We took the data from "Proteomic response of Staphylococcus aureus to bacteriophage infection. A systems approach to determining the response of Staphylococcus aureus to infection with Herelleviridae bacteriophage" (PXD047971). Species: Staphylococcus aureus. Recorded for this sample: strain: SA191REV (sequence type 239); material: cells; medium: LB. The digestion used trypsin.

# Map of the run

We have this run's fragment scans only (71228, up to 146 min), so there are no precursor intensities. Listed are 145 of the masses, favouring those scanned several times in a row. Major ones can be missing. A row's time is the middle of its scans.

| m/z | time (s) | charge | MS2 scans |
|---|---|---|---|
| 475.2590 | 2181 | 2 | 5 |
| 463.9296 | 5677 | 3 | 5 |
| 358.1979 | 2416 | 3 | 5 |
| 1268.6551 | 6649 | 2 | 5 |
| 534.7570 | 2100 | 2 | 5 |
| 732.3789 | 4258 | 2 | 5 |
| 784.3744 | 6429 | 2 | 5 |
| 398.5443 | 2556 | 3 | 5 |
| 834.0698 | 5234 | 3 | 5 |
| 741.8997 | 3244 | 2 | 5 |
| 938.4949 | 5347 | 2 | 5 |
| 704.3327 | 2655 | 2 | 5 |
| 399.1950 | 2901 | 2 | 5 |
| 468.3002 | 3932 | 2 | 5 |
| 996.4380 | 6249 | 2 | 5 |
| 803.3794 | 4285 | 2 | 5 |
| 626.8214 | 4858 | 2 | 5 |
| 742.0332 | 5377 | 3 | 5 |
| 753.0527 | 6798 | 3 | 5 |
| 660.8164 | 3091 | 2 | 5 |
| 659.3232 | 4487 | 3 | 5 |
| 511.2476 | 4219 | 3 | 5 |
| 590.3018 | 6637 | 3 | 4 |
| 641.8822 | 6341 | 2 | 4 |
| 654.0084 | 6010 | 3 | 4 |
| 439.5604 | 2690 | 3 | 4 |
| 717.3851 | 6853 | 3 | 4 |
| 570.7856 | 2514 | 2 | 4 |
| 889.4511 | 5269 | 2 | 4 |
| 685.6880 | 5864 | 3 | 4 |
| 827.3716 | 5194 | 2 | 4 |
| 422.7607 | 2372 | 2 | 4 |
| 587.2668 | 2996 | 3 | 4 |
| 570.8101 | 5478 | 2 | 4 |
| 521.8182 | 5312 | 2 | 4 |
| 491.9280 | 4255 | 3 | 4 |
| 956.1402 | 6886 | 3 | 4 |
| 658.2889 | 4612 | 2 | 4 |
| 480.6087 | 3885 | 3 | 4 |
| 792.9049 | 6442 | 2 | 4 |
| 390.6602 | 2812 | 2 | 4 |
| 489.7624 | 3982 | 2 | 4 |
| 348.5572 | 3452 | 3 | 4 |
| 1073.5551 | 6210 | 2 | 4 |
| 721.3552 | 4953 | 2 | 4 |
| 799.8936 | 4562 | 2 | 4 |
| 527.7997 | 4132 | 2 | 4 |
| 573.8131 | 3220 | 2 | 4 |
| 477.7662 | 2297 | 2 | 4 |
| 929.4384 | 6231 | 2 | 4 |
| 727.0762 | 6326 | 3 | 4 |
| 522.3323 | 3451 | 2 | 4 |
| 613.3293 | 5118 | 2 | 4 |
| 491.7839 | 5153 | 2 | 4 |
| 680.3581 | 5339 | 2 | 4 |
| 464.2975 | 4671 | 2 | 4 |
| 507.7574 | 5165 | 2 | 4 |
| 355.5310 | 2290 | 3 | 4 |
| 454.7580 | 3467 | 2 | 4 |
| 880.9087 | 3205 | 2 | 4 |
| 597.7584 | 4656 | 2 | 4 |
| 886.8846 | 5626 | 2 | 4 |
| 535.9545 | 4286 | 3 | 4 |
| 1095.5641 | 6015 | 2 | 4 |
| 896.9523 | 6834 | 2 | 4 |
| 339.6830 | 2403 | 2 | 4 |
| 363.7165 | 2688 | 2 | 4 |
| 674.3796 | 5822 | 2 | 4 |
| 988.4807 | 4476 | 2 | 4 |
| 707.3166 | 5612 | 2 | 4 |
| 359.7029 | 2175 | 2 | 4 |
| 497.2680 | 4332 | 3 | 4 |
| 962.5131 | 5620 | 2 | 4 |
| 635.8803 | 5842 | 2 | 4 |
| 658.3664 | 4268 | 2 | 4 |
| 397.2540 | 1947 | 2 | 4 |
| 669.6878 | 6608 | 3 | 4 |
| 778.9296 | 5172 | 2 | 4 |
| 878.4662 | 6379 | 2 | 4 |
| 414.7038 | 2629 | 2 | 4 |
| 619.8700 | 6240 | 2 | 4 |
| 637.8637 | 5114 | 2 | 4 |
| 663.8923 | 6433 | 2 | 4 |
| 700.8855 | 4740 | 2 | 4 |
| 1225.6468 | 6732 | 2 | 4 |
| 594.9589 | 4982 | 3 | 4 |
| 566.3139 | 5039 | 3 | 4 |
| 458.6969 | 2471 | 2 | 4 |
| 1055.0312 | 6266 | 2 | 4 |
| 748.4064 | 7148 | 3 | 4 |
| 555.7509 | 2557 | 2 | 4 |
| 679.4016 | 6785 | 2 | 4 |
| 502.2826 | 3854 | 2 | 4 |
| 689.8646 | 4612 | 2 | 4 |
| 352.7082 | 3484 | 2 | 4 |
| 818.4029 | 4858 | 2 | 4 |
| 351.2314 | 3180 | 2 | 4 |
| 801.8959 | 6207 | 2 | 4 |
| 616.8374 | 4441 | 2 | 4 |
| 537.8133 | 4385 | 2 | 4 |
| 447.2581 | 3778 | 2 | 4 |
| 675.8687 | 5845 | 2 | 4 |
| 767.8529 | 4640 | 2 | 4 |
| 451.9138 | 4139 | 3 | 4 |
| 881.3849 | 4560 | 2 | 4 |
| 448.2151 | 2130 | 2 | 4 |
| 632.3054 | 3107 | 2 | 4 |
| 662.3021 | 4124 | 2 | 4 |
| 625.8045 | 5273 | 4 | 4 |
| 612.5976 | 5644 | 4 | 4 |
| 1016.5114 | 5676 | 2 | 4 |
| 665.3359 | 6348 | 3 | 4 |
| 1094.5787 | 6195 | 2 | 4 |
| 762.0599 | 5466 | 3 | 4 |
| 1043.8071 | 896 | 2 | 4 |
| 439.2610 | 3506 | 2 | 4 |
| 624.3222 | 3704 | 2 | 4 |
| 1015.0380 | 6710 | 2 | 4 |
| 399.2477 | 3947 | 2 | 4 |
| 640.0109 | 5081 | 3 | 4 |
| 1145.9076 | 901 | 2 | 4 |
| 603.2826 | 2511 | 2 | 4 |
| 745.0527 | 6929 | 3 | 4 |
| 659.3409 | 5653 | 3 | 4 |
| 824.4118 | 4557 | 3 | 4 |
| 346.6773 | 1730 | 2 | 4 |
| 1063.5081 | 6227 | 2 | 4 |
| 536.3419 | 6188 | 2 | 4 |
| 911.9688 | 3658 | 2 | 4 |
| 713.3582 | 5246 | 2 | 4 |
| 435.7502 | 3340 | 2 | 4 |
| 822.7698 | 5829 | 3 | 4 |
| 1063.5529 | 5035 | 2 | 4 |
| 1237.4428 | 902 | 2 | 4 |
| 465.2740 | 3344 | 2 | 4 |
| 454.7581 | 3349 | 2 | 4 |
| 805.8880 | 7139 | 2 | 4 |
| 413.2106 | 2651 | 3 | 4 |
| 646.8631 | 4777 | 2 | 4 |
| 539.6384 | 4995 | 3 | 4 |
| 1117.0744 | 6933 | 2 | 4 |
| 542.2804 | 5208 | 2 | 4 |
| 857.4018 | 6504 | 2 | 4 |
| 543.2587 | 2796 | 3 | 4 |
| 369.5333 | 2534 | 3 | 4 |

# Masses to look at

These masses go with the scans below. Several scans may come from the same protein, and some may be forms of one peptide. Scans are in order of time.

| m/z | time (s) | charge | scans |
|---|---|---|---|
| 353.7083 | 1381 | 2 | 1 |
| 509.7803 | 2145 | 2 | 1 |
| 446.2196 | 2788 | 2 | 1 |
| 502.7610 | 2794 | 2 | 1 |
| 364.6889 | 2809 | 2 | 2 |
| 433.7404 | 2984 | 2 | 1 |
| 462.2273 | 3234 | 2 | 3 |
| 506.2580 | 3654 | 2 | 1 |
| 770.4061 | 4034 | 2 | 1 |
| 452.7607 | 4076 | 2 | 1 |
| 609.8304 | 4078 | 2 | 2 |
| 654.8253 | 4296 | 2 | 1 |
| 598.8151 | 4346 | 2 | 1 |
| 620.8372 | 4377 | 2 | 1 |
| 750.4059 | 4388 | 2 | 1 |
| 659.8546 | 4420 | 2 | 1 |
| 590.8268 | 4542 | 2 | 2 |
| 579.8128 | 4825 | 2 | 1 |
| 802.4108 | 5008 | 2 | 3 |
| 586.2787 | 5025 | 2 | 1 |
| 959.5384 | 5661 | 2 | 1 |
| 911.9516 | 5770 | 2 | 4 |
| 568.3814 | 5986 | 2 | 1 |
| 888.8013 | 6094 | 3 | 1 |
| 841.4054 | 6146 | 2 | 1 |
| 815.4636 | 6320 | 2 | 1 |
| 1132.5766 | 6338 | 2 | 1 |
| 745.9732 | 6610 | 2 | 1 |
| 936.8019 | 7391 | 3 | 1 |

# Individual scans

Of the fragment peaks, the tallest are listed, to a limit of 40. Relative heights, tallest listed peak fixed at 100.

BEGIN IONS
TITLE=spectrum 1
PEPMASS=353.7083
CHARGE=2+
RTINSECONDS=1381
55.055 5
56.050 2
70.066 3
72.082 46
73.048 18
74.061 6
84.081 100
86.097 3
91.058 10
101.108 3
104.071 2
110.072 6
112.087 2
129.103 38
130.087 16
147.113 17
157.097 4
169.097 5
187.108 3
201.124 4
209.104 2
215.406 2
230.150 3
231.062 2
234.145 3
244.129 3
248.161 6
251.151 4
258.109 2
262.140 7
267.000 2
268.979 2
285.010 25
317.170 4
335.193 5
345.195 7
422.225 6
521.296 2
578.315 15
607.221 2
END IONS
Proposed peptides:
- KGVSSTK, 99%
Protein: Large ribosomal subunit protein bL27 (rpmA, Q931Q3)
Matched peaks: Imm-V (72.08) | Imm-T (74.06) | Imm-K-17 (84.08) | a1 (101.11) | y1-18 (129.10) | y1-17 (130.09) | y1 (147.11) | b2-17 (169.10) | y2-18 (230.15) | int GVS (244.13) | y2 (248.16) | y3 (335.19) | precursor-17^2 (345.20) | y4 (422.23) | y5 (521.30) | y6 (578.32)

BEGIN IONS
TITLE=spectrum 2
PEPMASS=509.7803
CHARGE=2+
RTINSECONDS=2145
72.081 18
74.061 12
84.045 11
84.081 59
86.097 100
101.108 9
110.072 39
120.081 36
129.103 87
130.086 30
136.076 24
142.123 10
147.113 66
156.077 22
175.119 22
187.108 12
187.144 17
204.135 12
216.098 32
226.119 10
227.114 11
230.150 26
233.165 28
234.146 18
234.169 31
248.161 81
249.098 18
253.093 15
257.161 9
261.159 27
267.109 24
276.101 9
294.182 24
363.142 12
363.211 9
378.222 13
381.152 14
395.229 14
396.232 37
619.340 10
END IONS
Proposed peptides:
- LTNATASVNK, 90%
Protein: YhgE/Pip domain-containing protein (D7S40_05160, A0A641A7T0)
Matched peaks: Imm-V (72.08) | Imm-T (74.06) | Imm-K-17 (84.08) | Imm-L/I (86.10) | Imm-K (101.11) | y1-18 (129.10) | y1-17 (130.09) | y1 (147.11) | a2 (187.14) | y2 (261.16) | y6 (619.34)

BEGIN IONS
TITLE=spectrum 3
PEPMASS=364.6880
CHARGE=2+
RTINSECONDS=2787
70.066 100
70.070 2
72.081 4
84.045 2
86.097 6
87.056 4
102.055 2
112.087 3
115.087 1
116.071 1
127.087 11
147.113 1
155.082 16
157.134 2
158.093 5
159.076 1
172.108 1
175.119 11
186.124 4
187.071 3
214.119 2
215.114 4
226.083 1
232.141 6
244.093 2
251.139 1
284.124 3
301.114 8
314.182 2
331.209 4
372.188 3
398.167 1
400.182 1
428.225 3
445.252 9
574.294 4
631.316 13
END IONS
Proposed peptides:
- PGENVGR, 99%
Protein: Large ribosomal subunit protein bL27 (rpmA, Q931Q3)
Matched peaks: Imm-P (70.07) | Imm-V (72.08) | Imm-E-18 (84.05) | Imm-N (87.06) | Imm-E (102.06) | Imm-R-17 (112.09) | a2 (127.09) | b2 (155.08) | y1-17 (158.09) | int GE-28 (159.08) | y1 (175.12) | int NV-28 (186.12) | int GE (187.07) | int NV (214.12) | y2-17 (215.11) | int EN-18 (226.08) | y2 (232.14) | int EN (244.09) | b3 (284.12) | int GEN (301.11) | y3-17 (314.18) | y3 (331.21) | b4 (398.17) | int GENV (400.18) | y4-17 (428.23) | y4 (445.25) | y5 (574.29) | y6 (631.32)

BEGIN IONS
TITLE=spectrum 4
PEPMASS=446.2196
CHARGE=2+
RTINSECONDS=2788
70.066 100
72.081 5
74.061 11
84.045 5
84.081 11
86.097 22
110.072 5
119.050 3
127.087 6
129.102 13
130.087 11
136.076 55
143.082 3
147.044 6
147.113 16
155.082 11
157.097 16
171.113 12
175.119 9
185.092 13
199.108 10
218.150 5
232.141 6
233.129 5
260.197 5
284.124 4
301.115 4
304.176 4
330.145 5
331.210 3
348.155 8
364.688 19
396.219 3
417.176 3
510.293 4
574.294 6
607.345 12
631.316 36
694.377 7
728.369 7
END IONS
Compared with scan 3, the neutral mass is about 163.06 Da heavier. Recurring here: scan 3's y1, y2, y3, y5 and y6.
Proposed peptides:
- YPGENVGR, 99%
Protein: Large ribosomal subunit protein bL27 (rpmA, Q931Q3)
Matched peaks: Imm-P (70.07) | Imm-V (72.08) | Imm-E-18 (84.05) | int PG-28 (127.09) | int VG-28 (129.10) | Imm-Y (136.08) | int PG (155.08) | int VG (157.10) | y1 (175.12) | y2 (232.14) | a2 (233.13) | int PGE (284.12) | int GEN (301.12) | y3 (331.21) | y7^2 (364.69) | y5 (574.29) | y6 (631.32) | y7 (728.37)

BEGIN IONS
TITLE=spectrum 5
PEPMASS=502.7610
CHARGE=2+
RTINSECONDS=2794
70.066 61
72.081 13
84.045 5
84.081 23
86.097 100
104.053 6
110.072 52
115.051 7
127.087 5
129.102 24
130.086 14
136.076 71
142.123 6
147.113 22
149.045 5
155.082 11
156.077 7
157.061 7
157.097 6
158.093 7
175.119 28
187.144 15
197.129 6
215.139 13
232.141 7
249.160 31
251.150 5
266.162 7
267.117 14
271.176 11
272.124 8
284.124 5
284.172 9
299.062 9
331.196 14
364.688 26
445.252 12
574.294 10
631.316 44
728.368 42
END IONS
Relative to scan 4, the neutral mass is about 113.08 Da heavier. Shared peaks include scan 4's y1, y2, y5, y6, y7 and y7^2.
Proposed peptides:
- IYPGENVGR, 99%
Protein: Large ribosomal subunit protein bL27 (rpmA, Q931Q3)
Matched peaks: Imm-P (70.07) | Imm-V (72.08) | Imm-E-18 (84.05) | Imm-L/I (86.10) | int PG-28 (127.09) | int VG-28 (129.10) | Imm-Y (136.08) | int PG (155.08) | int VG (157.10) | y1-17 (158.09) | y1 (175.12) | y2 (232.14) | a2 (249.16) | int PGE (284.12) | y7^2 (364.69) | y4 (445.25) | y5 (574.29) | y6 (631.32) | y7 (728.37)

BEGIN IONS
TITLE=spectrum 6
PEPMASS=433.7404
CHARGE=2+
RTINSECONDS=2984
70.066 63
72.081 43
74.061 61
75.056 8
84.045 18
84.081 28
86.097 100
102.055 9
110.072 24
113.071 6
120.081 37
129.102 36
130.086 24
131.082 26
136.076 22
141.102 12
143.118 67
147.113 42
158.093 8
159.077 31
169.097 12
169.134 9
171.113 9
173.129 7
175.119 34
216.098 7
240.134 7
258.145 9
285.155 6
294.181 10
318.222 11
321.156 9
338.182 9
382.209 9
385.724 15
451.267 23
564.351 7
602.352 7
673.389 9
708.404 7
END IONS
Proposed peptides:
- TGGSILYR, 99%
Protein: Large ribosomal subunit protein bL27 (rpmA, Q931Q3)
Matched peaks: a1 (74.06) | Imm-L/I (86.10) | a2 (131.08) | Imm-Y (136.08) | y1-17 (158.09) | b2 (159.08) | y1 (175.12) | b3 (216.10) | int GSI-18 (240.13) | int GSI (258.15) | y2-17 (321.16) | y2 (338.18) | y3 (451.27) | y4 (564.35) | y6 (708.40)

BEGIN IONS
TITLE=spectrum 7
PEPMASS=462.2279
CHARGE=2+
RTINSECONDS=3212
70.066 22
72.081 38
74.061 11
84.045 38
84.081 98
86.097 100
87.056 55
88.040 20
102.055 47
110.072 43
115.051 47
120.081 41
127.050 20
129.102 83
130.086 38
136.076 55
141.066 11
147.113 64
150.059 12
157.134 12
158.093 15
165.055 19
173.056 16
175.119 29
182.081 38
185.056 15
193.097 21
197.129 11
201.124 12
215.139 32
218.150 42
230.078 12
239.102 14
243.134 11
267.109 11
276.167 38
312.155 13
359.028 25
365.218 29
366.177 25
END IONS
Proposed peptides:
- GGDDTLFAK, 99%
Protein: Large ribosomal subunit protein bL27 (rpmA, Q931Q3)
Matched peaks: Imm-T (74.06) | Imm-K-17 (84.08) | Imm-L/I (86.10) | a2 (87.06) | Imm-D (88.04) | b2 (115.05) | Imm-F (120.08) | y1-18 (129.10) | y1-17 (130.09) | y1 (147.11) | y2-17 (201.12) | y2 (218.15) | b3 (230.08) | y3 (365.22)

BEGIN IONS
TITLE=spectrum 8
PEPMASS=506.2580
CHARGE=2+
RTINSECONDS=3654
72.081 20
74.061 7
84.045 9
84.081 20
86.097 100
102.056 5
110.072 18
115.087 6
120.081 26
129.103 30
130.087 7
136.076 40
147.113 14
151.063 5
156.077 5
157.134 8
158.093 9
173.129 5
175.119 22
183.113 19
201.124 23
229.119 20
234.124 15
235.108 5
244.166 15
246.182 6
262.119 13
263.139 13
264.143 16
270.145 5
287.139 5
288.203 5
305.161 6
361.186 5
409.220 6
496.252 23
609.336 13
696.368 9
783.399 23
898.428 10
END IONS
Proposed peptides:
- LDSSLSSFR, 99%
Protein: YhgE/Pip domain-containing protein (D7S40_05160, A0A641A7T0)
Matched peaks: Imm-L/I (86.10) | Imm-F (120.08) | y1-17 (158.09) | y1 (175.12) | a2 (201.12) | b2 (229.12) | int SF (235.11) | y2-17 (305.16) | y3 (409.22) | y4 (496.25) | y5 (609.34) | y6 (696.37) | y7 (783.40) | y8 (898.43)

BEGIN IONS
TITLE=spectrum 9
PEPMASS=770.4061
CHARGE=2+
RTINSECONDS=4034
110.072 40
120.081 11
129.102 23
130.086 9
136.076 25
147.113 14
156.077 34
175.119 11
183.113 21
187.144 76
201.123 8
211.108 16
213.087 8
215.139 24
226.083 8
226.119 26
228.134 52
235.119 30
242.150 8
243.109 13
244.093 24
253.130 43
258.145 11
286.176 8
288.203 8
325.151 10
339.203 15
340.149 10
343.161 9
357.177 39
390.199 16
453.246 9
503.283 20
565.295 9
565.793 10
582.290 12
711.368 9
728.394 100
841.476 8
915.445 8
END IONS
Proposed peptides:
- LNEVN[Deamidated]GAIPQLNEK, 90%
Protein: YhgE/Pip domain-containing protein (D7S40_05160, A0A641A7T0)
Matched peaks: y1-18 (129.10) | y1-17 (130.09) | y1 (147.11) | b2-17 (211.11) | b2 (228.13) | int GAI (242.15) | int N[Deamidated]GA (244.09) | y2-18 (258.15) | int NEV-18 (325.15) | int IPQ (339.20) | b3-17 (340.15) | int NEV (343.16) | b3 (357.18) | y3 (390.20) | int PQLN (453.25) | y4 (503.28) | int PQLNE (582.29) | y6-17 (711.37) | y6 (728.39) | y7 (841.48)

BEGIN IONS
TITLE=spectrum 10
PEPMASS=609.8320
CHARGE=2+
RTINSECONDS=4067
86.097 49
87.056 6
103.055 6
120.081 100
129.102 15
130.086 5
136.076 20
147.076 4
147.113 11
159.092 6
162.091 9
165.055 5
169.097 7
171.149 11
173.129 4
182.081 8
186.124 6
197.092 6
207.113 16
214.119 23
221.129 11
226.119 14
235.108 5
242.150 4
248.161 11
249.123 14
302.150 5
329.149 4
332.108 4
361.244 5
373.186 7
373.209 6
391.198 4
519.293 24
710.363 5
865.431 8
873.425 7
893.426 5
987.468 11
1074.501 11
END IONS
Proposed peptides:
- SSISEDVQIIK, 60%
- VNVGITDPGFAK as its M+1 isotope, 20%
Different peptides fit this precursor.
Protein: PurR: transcription regulator associated with purine metabolism (purR_1, A0A380DJ37), if the peptide is right
Matched peaks under the best match: Imm-L/I (86.10) | y1-18 (129.10) | y1-17 (130.09) | a2 (147.08) | y1 (147.11)

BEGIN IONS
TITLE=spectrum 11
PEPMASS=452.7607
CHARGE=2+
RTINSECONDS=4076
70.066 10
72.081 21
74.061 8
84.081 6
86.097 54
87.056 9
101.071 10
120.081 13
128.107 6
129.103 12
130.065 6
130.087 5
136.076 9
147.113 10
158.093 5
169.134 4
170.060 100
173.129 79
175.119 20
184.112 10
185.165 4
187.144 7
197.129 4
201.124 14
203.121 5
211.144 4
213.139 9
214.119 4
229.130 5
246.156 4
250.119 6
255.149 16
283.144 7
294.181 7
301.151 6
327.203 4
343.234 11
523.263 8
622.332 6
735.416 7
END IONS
Proposed peptides:
- TVDVFPVK, 90%
Protein: YhgE/Pip domain-containing protein (D7S40_05160, A0A641A7T0)
Matched peaks: Imm-P (70.07) | Imm-V (72.08) | a1 (74.06) | Imm-K-17 (84.08) | Imm-F (120.08) | y1-18 (129.10) | y1-17 (130.09) | y1 (147.11) | a2 (173.13) | b2 (201.12) | y3 (343.23)

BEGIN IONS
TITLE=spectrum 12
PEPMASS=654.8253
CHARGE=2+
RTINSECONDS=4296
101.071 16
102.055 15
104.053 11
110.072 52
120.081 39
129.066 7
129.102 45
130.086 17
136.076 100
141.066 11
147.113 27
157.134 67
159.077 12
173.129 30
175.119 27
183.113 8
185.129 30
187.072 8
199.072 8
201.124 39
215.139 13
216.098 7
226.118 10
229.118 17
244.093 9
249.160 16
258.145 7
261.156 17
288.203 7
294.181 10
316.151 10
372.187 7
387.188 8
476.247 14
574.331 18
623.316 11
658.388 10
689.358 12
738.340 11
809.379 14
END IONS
Proposed peptides:
- ALSDLADFSQNK, 99%
Protein: YhgE/Pip domain-containing protein (D7S40_05160, A0A641A7T0)
Matched peaks: Imm-Q (101.07) | Imm-F (120.08) | y1-18 (129.10) | y1-17 (130.09) | y1 (147.11) | a2 (157.13) | b2 (185.13) | y2 (261.16) | int LSD (316.15) | y3-17 (372.19) | b4 (387.19) | y4 (476.25) | y5 (623.32) | y6 (738.34) | y7 (809.38)

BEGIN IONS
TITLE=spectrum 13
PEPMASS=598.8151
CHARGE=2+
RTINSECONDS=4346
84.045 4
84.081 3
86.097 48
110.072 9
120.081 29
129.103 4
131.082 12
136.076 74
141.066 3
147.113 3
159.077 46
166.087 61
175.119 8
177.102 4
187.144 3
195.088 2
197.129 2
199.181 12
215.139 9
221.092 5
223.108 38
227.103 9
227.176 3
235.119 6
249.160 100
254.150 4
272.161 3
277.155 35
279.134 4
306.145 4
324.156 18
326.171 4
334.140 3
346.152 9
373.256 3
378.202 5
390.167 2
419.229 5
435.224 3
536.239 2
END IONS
Proposed peptides:
- LIASIYMEEK, 90%
Protein: PurR: transcription regulator associated with purine metabolism (purR_1, A0A380DJ37)
Matched peaks: Imm-E-18 (84.05) | Imm-K-17 (84.08) | Imm-L/I (86.10) | y1-18 (129.10) | Imm-Y (136.08) | y1 (147.11) | a2 (199.18) | b2 (227.18) | int IAS-18 (254.15) | int IAS (272.16) | int ASIY (435.22) | y4 (536.24)

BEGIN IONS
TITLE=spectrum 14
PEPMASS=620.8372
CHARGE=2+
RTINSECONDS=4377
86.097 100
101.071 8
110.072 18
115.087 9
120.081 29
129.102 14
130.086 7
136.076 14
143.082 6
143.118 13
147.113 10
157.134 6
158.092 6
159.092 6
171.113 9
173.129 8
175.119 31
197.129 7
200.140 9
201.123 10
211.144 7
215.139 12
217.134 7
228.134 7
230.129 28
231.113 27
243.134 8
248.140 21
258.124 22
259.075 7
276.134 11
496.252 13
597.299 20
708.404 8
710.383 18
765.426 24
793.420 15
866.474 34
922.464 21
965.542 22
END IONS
Proposed peptides:
- QFVTGGSILYR, 99%
Protein: Large ribosomal subunit protein bL27 (rpmA, Q931Q3)
Matched peaks: Imm-L/I (86.10) | a1 (101.07) | Imm-F (120.08) | Imm-Y (136.08) | y1-17 (158.09) | int VT-28 (173.13) | y1 (175.12) | int VT (201.12) | a2 (248.14) | b2-18 (258.12) | b2 (276.13) | y6 (708.40) | y7 (765.43) | y8 (866.47) | y9 (965.54)

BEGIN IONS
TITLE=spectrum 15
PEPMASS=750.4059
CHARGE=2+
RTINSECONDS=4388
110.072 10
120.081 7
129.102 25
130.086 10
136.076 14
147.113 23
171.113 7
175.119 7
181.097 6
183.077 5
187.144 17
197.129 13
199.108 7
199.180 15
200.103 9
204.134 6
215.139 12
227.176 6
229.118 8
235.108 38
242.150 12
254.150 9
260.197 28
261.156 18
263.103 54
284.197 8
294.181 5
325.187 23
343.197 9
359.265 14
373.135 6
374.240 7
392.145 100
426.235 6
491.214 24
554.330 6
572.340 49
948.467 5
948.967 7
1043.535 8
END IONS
Proposed peptides:
- AGLTIEENVPTINK as its M+1 isotope, 90%
Protein: YhgE/Pip domain-containing protein (D7S40_05160, A0A641A7T0)
Matched peaks: y1-18 (129.10) | y1-17 (130.09) | y1 (147.11) | b3 (242.15) | y2 (261.16) | b4-18 (325.19) | b4 (343.20) | int EEN (373.14) | y3 (374.24) | int PTIN (426.24) | y5-18 (554.33) | y5 (572.34) | y9 (1043.54)

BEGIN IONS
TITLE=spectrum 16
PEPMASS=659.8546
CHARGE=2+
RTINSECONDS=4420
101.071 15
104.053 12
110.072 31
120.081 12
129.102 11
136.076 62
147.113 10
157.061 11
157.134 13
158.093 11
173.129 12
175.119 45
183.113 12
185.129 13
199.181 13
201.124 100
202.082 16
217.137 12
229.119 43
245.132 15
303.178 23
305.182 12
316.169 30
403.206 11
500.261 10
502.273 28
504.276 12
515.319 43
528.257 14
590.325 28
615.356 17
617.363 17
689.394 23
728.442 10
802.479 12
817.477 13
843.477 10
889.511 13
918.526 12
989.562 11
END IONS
Proposed peptides:
- DLNSSLVSISQR, 50%
- DINSSLVSISQR, 50%
Mass alone cannot separate the I and L versions.
Protein: YhgE/Pip domain-containing protein (D7S40_05160, A0A641A7T0)
Matched peaks under the best match: Imm-Q (101.07) | y1-17 (158.09) | y1 (175.12) | a2 (201.12) | b2 (229.12) | y2 (303.18) | y5 (590.33) | y6 (689.39) | y7 (802.48) | y8 (889.51)

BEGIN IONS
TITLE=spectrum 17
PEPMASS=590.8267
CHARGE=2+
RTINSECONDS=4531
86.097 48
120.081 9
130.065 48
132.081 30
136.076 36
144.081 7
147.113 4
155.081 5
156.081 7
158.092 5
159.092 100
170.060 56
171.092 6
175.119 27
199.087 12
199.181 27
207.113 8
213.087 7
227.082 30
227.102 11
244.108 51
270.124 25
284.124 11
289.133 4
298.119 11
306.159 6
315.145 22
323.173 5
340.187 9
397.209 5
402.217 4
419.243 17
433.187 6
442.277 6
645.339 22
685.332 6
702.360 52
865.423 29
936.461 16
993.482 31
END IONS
Proposed peptides:
- LIEDYTSLVK, 60%
Protein: PurR: transcription regulator associated with purine metabolism (purR_1, A0A380DJ37), if the peptide is right
Matched peaks: Imm-L/I (86.10) | Imm-Y (136.08) | y1 (147.11) | a2 (199.18) | y8-18 (936.46)
Further peaks fit a co-eluting peptide: WGAYGPELMR, charge 2, m/z 590.28; its peaks: y1 (175.12) | b2 (244.11) | y2 (306.16) | b3 (315.15) | y3 (419.24) | y5 (645.34) | y6 (702.36) | y7 (865.42) | y9 (993.48)

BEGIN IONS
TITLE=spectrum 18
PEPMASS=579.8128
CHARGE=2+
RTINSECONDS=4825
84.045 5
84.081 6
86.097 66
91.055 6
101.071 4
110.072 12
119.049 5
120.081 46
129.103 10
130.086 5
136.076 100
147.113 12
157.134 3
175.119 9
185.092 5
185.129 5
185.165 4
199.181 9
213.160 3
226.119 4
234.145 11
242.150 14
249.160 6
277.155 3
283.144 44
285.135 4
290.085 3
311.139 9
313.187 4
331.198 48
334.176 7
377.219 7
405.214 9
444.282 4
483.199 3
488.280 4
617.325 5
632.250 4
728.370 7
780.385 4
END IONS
Proposed peptides:
- YFAGIYIPSK, 99%
Protein: YhgE/Pip domain-containing protein (D7S40_05160, A0A641A7T0)
Matched peaks: Imm-K-17 (84.08) | Imm-L/I (86.10) | Imm-F (120.08) | y1-18 (129.10) | y1-17 (130.09) | Imm-Y (136.08) | y1 (147.11) | int PS (185.09) | y2 (234.15) | int AGI (242.15) | int IY-28 (249.16) | int IY (277.16) | a2 (283.14) | b2 (311.14) | y3-18 (313.19) | y3 (331.20) | int GIY (334.18) | int AGIY (405.21) | y4 (444.28)

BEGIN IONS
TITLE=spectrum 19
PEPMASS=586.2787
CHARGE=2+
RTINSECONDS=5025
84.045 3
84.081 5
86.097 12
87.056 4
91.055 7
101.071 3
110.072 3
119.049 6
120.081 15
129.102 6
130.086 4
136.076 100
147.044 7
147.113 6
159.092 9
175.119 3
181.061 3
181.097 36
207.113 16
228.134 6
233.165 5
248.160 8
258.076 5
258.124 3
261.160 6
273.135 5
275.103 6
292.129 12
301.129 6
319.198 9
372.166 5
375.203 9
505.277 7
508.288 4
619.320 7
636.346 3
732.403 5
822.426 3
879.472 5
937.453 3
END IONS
Proposed peptides:
- SFDWQFVSR, 99%
Protein: YhgE/Pip domain-containing protein (D7S40_05160, A0A641A7T0)
Matched peaks: Imm-Q-17 (84.05) | Imm-Q (101.07) | Imm-F (120.08) | Imm-W (159.09) | y1 (175.12) | a2 (207.11) | y4 (508.29) | y5-17 (619.32) | y5 (636.35) | y6 (822.43) | y7 (937.45)
Further peaks fit a co-eluting peptide: YQFLNWATK, charge 2, m/z 585.80; its peaks: y1 (147.11) | y2 (248.16) | b2 (292.13) | y3 (319.20) | y4 (505.28) | y6 (732.40) | y7 (879.47)

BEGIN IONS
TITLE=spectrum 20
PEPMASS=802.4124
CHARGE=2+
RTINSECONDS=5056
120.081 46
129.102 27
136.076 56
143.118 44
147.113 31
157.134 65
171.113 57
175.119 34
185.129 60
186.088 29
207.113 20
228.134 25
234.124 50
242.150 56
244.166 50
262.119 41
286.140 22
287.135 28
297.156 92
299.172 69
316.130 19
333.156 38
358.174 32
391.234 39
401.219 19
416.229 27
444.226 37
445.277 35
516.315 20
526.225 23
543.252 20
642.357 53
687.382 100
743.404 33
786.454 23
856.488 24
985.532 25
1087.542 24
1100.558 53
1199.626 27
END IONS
Proposed peptides:
- ALNFAADDVPAQFPK, 99%
Protein: YhgE/Pip domain-containing protein (D7S40_05160, A0A641A7T0)
Matched peaks: Imm-F (120.08) | y1-18 (129.10) | y1 (147.11) | a2 (157.13) | b2 (185.13) | y2 (244.17) | int PAQ (297.16) | b3 (299.17) | int NFA (333.16) | y3 (391.23) | int PAQF (444.23) | y6 (687.38) | y7 (786.45) | y10 (1087.54)

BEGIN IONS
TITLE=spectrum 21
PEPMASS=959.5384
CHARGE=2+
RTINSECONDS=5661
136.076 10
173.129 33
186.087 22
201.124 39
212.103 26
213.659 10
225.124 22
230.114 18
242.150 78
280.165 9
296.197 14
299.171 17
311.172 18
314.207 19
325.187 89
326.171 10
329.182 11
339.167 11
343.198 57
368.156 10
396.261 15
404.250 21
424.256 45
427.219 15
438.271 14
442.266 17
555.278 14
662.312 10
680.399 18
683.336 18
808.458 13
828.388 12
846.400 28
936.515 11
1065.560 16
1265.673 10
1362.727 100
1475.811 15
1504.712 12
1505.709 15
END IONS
Proposed peptides:
- LQTVLPSIEQQYISAVK as its M+1 isotope, 99%
Protein: YhgE/Pip domain-containing protein (D7S40_05160, A0A641A7T0)
Matched peaks: Imm-Y (136.08) | int TV-28 (173.13) | int TV (201.12) | int QT-18 (212.10) | b2-17 (225.12) | int QT (230.11) | b2 (242.15) | int TVL-18 (296.20) | int QTV-18 (311.17) | int TVL (314.21) | b3-18 (325.19) | b3-17 (326.17) | int QTV (329.18) | b3 (343.20) | y4 (404.25) | b4-18 (424.26) | int PSIE (427.22) | b4 (442.27) | int PSIEQ (555.28) | y6 (680.40) | int PSIEQQ (683.34) | y7 (808.46) | y8 (936.52) | y9 (1065.56) | y11 (1265.67) | y12 (1362.73) | y13 (1475.81)

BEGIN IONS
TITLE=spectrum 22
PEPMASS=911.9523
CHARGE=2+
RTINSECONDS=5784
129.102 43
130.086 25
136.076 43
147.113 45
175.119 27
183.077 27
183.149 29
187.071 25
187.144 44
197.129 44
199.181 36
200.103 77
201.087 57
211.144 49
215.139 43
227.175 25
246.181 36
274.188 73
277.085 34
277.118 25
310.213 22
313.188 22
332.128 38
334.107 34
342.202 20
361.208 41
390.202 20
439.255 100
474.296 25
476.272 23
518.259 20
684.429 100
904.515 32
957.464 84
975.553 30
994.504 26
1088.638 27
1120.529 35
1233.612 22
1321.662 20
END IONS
Proposed peptides:
- AQIFELYPLNDEDVR as its M+1 isotope, 90%
Matched peaks: Imm-Y (136.08) | y1 (175.12) | b2-17 (183.08) | b2 (200.10) | y2 (274.19) | b3 (313.19) | int IFE (390.20) | y4 (518.26) | y8 (957.46) | y9 (1120.53) | y10 (1233.61)

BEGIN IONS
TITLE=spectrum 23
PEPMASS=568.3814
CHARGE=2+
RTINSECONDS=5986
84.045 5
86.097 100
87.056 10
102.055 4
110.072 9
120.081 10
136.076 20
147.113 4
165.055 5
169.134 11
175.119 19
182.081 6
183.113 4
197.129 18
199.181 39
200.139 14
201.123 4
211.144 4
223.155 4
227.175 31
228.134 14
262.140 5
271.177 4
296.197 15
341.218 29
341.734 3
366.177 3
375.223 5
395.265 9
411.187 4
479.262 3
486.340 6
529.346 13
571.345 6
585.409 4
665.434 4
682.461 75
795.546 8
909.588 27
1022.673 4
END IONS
Proposed peptides:
- ILNLPVVVIR, 99%
Protein: PurR: transcription regulator associated with purine metabolism (purR_1, A0A380DJ37)
Matched peaks: Imm-L/I (86.10) | Imm-N (87.06) | int PV-28 (169.13) | y1 (175.12) | int PV (197.13) | a2 (199.18) | int LN-28 (200.14) | int LP (211.14) | b2 (227.18) | int LN (228.13) | y2-17 (271.18) | int PVV (296.20) | b3 (341.22) | y6^2 (341.73) | int PVVV (395.27) | y4 (486.34) | y5 (585.41) | y6-17 (665.43) | y6 (682.46) | y7 (795.55) | y8 (909.59) | y9 (1022.67)

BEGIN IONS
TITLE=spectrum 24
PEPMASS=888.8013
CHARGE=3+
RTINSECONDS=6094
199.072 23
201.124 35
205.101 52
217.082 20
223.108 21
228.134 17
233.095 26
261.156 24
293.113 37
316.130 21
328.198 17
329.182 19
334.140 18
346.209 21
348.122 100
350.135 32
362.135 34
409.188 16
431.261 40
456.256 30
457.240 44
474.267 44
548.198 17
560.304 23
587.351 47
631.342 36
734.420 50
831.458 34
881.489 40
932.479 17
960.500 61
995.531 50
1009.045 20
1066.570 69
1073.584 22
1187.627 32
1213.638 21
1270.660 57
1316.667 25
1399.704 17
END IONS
Proposed peptides:
- SMEAALTGSLLSLSNNLDTQAKAAQK as its M+2 isotope, 60%
Protein: YhgE/Pip domain-containing protein (D7S40_05160, A0A641A7T0), if the peptide is right
Matched peaks: y3-17 (329.18) | y3 (346.21) | b3 (348.12) | y9 (960.50) | y10 (1073.58) | y11 (1187.63) | y24-18^2 (1213.64)

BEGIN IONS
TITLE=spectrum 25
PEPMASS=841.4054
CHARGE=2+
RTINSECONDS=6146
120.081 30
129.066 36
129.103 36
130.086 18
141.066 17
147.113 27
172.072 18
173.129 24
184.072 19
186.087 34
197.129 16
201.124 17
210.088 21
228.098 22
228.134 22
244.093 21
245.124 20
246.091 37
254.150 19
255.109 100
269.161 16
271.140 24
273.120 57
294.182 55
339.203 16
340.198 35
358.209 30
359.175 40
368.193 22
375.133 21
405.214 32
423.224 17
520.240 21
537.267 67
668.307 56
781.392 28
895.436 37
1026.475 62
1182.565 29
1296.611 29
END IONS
Proposed peptides:
- AGGSINGVMNLMNEFK, 99%
Protein: PurR: transcription regulator associated with purine metabolism (purR_1, A0A380DJ37)
Matched peaks: Imm-F (120.08) | b2 (129.07) | y1-18 (129.10) | y1-17 (130.09) | y1 (147.11) | int NG (172.07) | int SI-28 (173.13) | b3 (186.09) | int SI (201.12) | int IN (228.13) | int NE (244.09) | a4 (245.12) | int MN (246.09) | b4-18 (255.11) | int NGV (271.14) | b4 (273.12) | y2 (294.18) | int MNL (359.18) | b5-18 (368.19) | int MNE (375.13) | y3-18 (405.21) | y3 (423.22) | y4-17 (520.24) | y4 (537.27) | y5 (668.31) | y6 (781.39) | y7 (895.44) | y8 (1026.48) | y10 (1182.57) | y11 (1296.61)

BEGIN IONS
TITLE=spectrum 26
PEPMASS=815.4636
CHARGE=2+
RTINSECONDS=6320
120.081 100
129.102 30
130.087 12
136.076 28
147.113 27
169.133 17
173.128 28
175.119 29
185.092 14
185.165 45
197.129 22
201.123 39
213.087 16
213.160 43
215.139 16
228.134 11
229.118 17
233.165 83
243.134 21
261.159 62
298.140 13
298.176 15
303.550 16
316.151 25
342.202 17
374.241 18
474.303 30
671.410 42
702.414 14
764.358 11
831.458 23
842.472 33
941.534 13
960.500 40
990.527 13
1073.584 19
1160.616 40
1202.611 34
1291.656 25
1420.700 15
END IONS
Proposed peptides:
- LFLSDLVGNPSLLNK, 85%
Protein: PurR: transcription regulator associated with purine metabolism (purR_1, A0A380DJ37)
Matched peaks: Imm-F (120.08) | y1-18 (129.10) | y1-17 (130.09) | y1 (147.11) | a2 (233.17) | b2 (261.16) | int LSD-18 (298.14) | int PSL (298.18) | int LSD (316.15) | b3 (374.24) | y6 (671.41) | y8 (842.47) | y9 (941.53)

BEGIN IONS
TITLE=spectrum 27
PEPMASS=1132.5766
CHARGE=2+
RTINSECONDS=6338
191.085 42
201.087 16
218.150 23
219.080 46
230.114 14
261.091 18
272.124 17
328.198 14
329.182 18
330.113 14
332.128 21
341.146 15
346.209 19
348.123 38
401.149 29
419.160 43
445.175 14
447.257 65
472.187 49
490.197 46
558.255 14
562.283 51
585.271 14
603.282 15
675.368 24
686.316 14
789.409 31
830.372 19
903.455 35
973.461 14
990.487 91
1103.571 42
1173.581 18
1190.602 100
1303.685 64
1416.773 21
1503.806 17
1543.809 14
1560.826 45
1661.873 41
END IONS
Proposed peptides:
- SMEAALTGSLLSLSNNLDTQAK, 99%
Protein: YhgE/Pip domain-containing protein (D7S40_05160, A0A641A7T0)
Matched peaks: a2 (191.09) | int EA (201.09) | y2 (218.15) | b2 (219.08) | int TQ (230.11) | int ME (261.09) | int EAA (272.12) | y3-18 (328.20) | y3-17 (329.18) | b3-18 (330.11) | int MEA (332.13) | y3 (346.21) | b3 (348.12) | b4-18 (401.15) | b4 (419.16) | y4 (447.26) | b5-18 (472.19) | b5 (490.20) | y5 (562.28) | b6-18 (585.27) | b6 (603.28) | y6 (675.37) | b7-18 (686.32) | y7 (789.41) | b9-18 (830.37) | y8 (903.46) | y9-17 (973.46) | y9 (990.49) | y10 (1103.57) | y11-17 (1173.58) | y11 (1190.60) | y12 (1303.69) | y13 (1416.77) | y14 (1503.81) | y15-17 (1543.81) | y15 (1560.83) | y16 (1661.87)

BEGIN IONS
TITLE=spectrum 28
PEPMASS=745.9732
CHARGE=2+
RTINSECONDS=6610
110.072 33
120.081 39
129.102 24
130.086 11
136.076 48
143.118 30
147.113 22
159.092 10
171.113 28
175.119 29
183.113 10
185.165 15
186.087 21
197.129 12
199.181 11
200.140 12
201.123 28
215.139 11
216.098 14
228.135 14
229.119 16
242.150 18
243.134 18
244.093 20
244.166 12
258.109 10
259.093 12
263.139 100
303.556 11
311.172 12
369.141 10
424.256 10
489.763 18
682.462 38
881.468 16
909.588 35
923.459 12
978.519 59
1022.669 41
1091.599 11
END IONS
Against scan 23, this peptide measures about 355.18 Da heavier. Shared peaks include scan 23's y1, y6, y8 and y9.
Proposed peptides:
- AVANILNLPVVVIR, 85%
Protein: PurR: transcription regulator associated with purine metabolism (purR_1, A0A380DJ37)
Matched peaks: a2 (143.12) | b2 (171.11) | y1 (175.12) | b3 (242.15) | int NLPV (424.26) | y6 (682.46) | y8 (909.59) | y9 (1022.67)

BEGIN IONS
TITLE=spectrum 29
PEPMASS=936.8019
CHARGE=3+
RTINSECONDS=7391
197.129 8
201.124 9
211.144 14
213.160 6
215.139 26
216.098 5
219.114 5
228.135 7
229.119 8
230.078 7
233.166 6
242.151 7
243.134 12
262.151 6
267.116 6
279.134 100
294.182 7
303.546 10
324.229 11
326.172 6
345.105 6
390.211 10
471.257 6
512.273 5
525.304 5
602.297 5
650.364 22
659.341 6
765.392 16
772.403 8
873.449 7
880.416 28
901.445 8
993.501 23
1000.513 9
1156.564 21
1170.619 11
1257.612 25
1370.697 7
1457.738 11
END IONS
Proposed peptides: none found

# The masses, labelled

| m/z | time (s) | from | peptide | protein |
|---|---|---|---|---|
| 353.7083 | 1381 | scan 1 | KGVSSTK | rpmA |
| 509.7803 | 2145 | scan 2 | LTNATASVNK | YhgE/Pip domain-containing protein (A0A641A7T0) |
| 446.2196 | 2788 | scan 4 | YPGENVGR | rpmA |
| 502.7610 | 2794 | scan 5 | IYPGENVGR | rpmA |
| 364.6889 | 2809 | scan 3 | PGENVGR | rpmA |
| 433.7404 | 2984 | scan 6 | TGGSILYR | rpmA |
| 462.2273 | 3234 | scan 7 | GGDDTLFAK | rpmA |
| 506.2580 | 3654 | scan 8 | LDSSLSSFR | YhgE/Pip domain-containing protein (A0A641A7T0) |
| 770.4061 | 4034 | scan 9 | LNEVN[Deamidated]GAIPQLNEK | YhgE/Pip domain-containing protein (A0A641A7T0) |
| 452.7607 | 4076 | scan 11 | TVDVFPVK | YhgE/Pip domain-containing protein (A0A641A7T0) |
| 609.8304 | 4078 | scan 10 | SSISEDVQIIK (uncertain) | PurR: transcription regulator associated with purine metabolism (A0A380DJ37), if the peptide is right |
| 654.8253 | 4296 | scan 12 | ALSDLADFSQNK | YhgE/Pip domain-containing protein (A0A641A7T0) |
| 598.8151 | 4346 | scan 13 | LIASIYMEEK | PurR: transcription regulator associated with purine metabolism (A0A380DJ37) |
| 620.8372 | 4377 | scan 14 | QFVTGGSILYR | rpmA |
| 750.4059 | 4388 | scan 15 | AGLTIEENVPTINK as its M+1 isotope | YhgE/Pip domain-containing protein (A0A641A7T0) |
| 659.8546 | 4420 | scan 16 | DLNSSLVSISQR (I or L uncertain) | YhgE/Pip domain-containing protein (A0A641A7T0) |
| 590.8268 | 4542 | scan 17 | LIEDYTSLVK (uncertain) | PurR: transcription regulator associated with purine metabolism (A0A380DJ37), if the peptide is right |
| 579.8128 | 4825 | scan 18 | YFAGIYIPSK | YhgE/Pip domain-containing protein (A0A641A7T0) |
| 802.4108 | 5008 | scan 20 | ALNFAADDVPAQFPK | YhgE/Pip domain-containing protein (A0A641A7T0) |
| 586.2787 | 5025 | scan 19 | SFDWQFVSR | YhgE/Pip domain-containing protein (A0A641A7T0) |
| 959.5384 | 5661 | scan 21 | LQTVLPSIEQQYISAVK as its M+1 isotope | YhgE/Pip domain-containing protein (A0A641A7T0) |
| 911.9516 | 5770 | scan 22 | AQIFELYPLNDEDVR as its M+1 isotope | - |
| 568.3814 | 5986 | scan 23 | ILNLPVVVIR | PurR: transcription regulator associated with purine metabolism (A0A380DJ37) |
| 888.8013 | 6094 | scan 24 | SMEAALTGSLLSLSNNLDTQAKAAQK as its M+2 isotope (uncertain) | YhgE/Pip domain-containing protein (A0A641A7T0), if the peptide is right |
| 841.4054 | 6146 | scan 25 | AGGSINGVMNLMNEFK | PurR: transcription regulator associated with purine metabolism (A0A380DJ37) |
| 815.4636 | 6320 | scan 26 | LFLSDLVGNPSLLNK | PurR: transcription regulator associated with purine metabolism (A0A380DJ37) |
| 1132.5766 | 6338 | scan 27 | SMEAALTGSLLSLSNNLDTQAK | YhgE/Pip domain-containing protein (A0A641A7T0) |
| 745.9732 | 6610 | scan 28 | AVANILNLPVVVIR | PurR: transcription regulator associated with purine metabolism (A0A380DJ37) |
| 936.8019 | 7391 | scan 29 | unlabelled | - |

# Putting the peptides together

- Scans 1, 3, 4, 5, 6, 7 and 14: 7 peptides of Large ribosomal subunit protein bL27 (rpmA, Q931Q3). These scans cover residues 13-19, 37-47 and 53-70 of its 94 residues.
- Scans 2, 8, 9, 11, 12, 15, 16, 18, 19, 20, 21 and 27: 12 peptides of YhgE/Pip domain-containing protein (D7S40_05160, A0A641A7T0). These scans cover residues 86-94, 106-115, 179-192, 248-261, 278-292, 439-460, 569-577, 583-594, 637-653, 684-693, 719-730 and 780-787 of its 993 residues. Scan 24 may belong here too.
- Scans 13, 23, 25, 26 and 28: 5 peptides of PurR: transcription regulator associated with purine metabolism (purR_1, A0A380DJ37). These scans cover residues 103-117, 121-130, 147-160 and 208-223 of its 278 residues. Scans 10 and 17 may belong here too.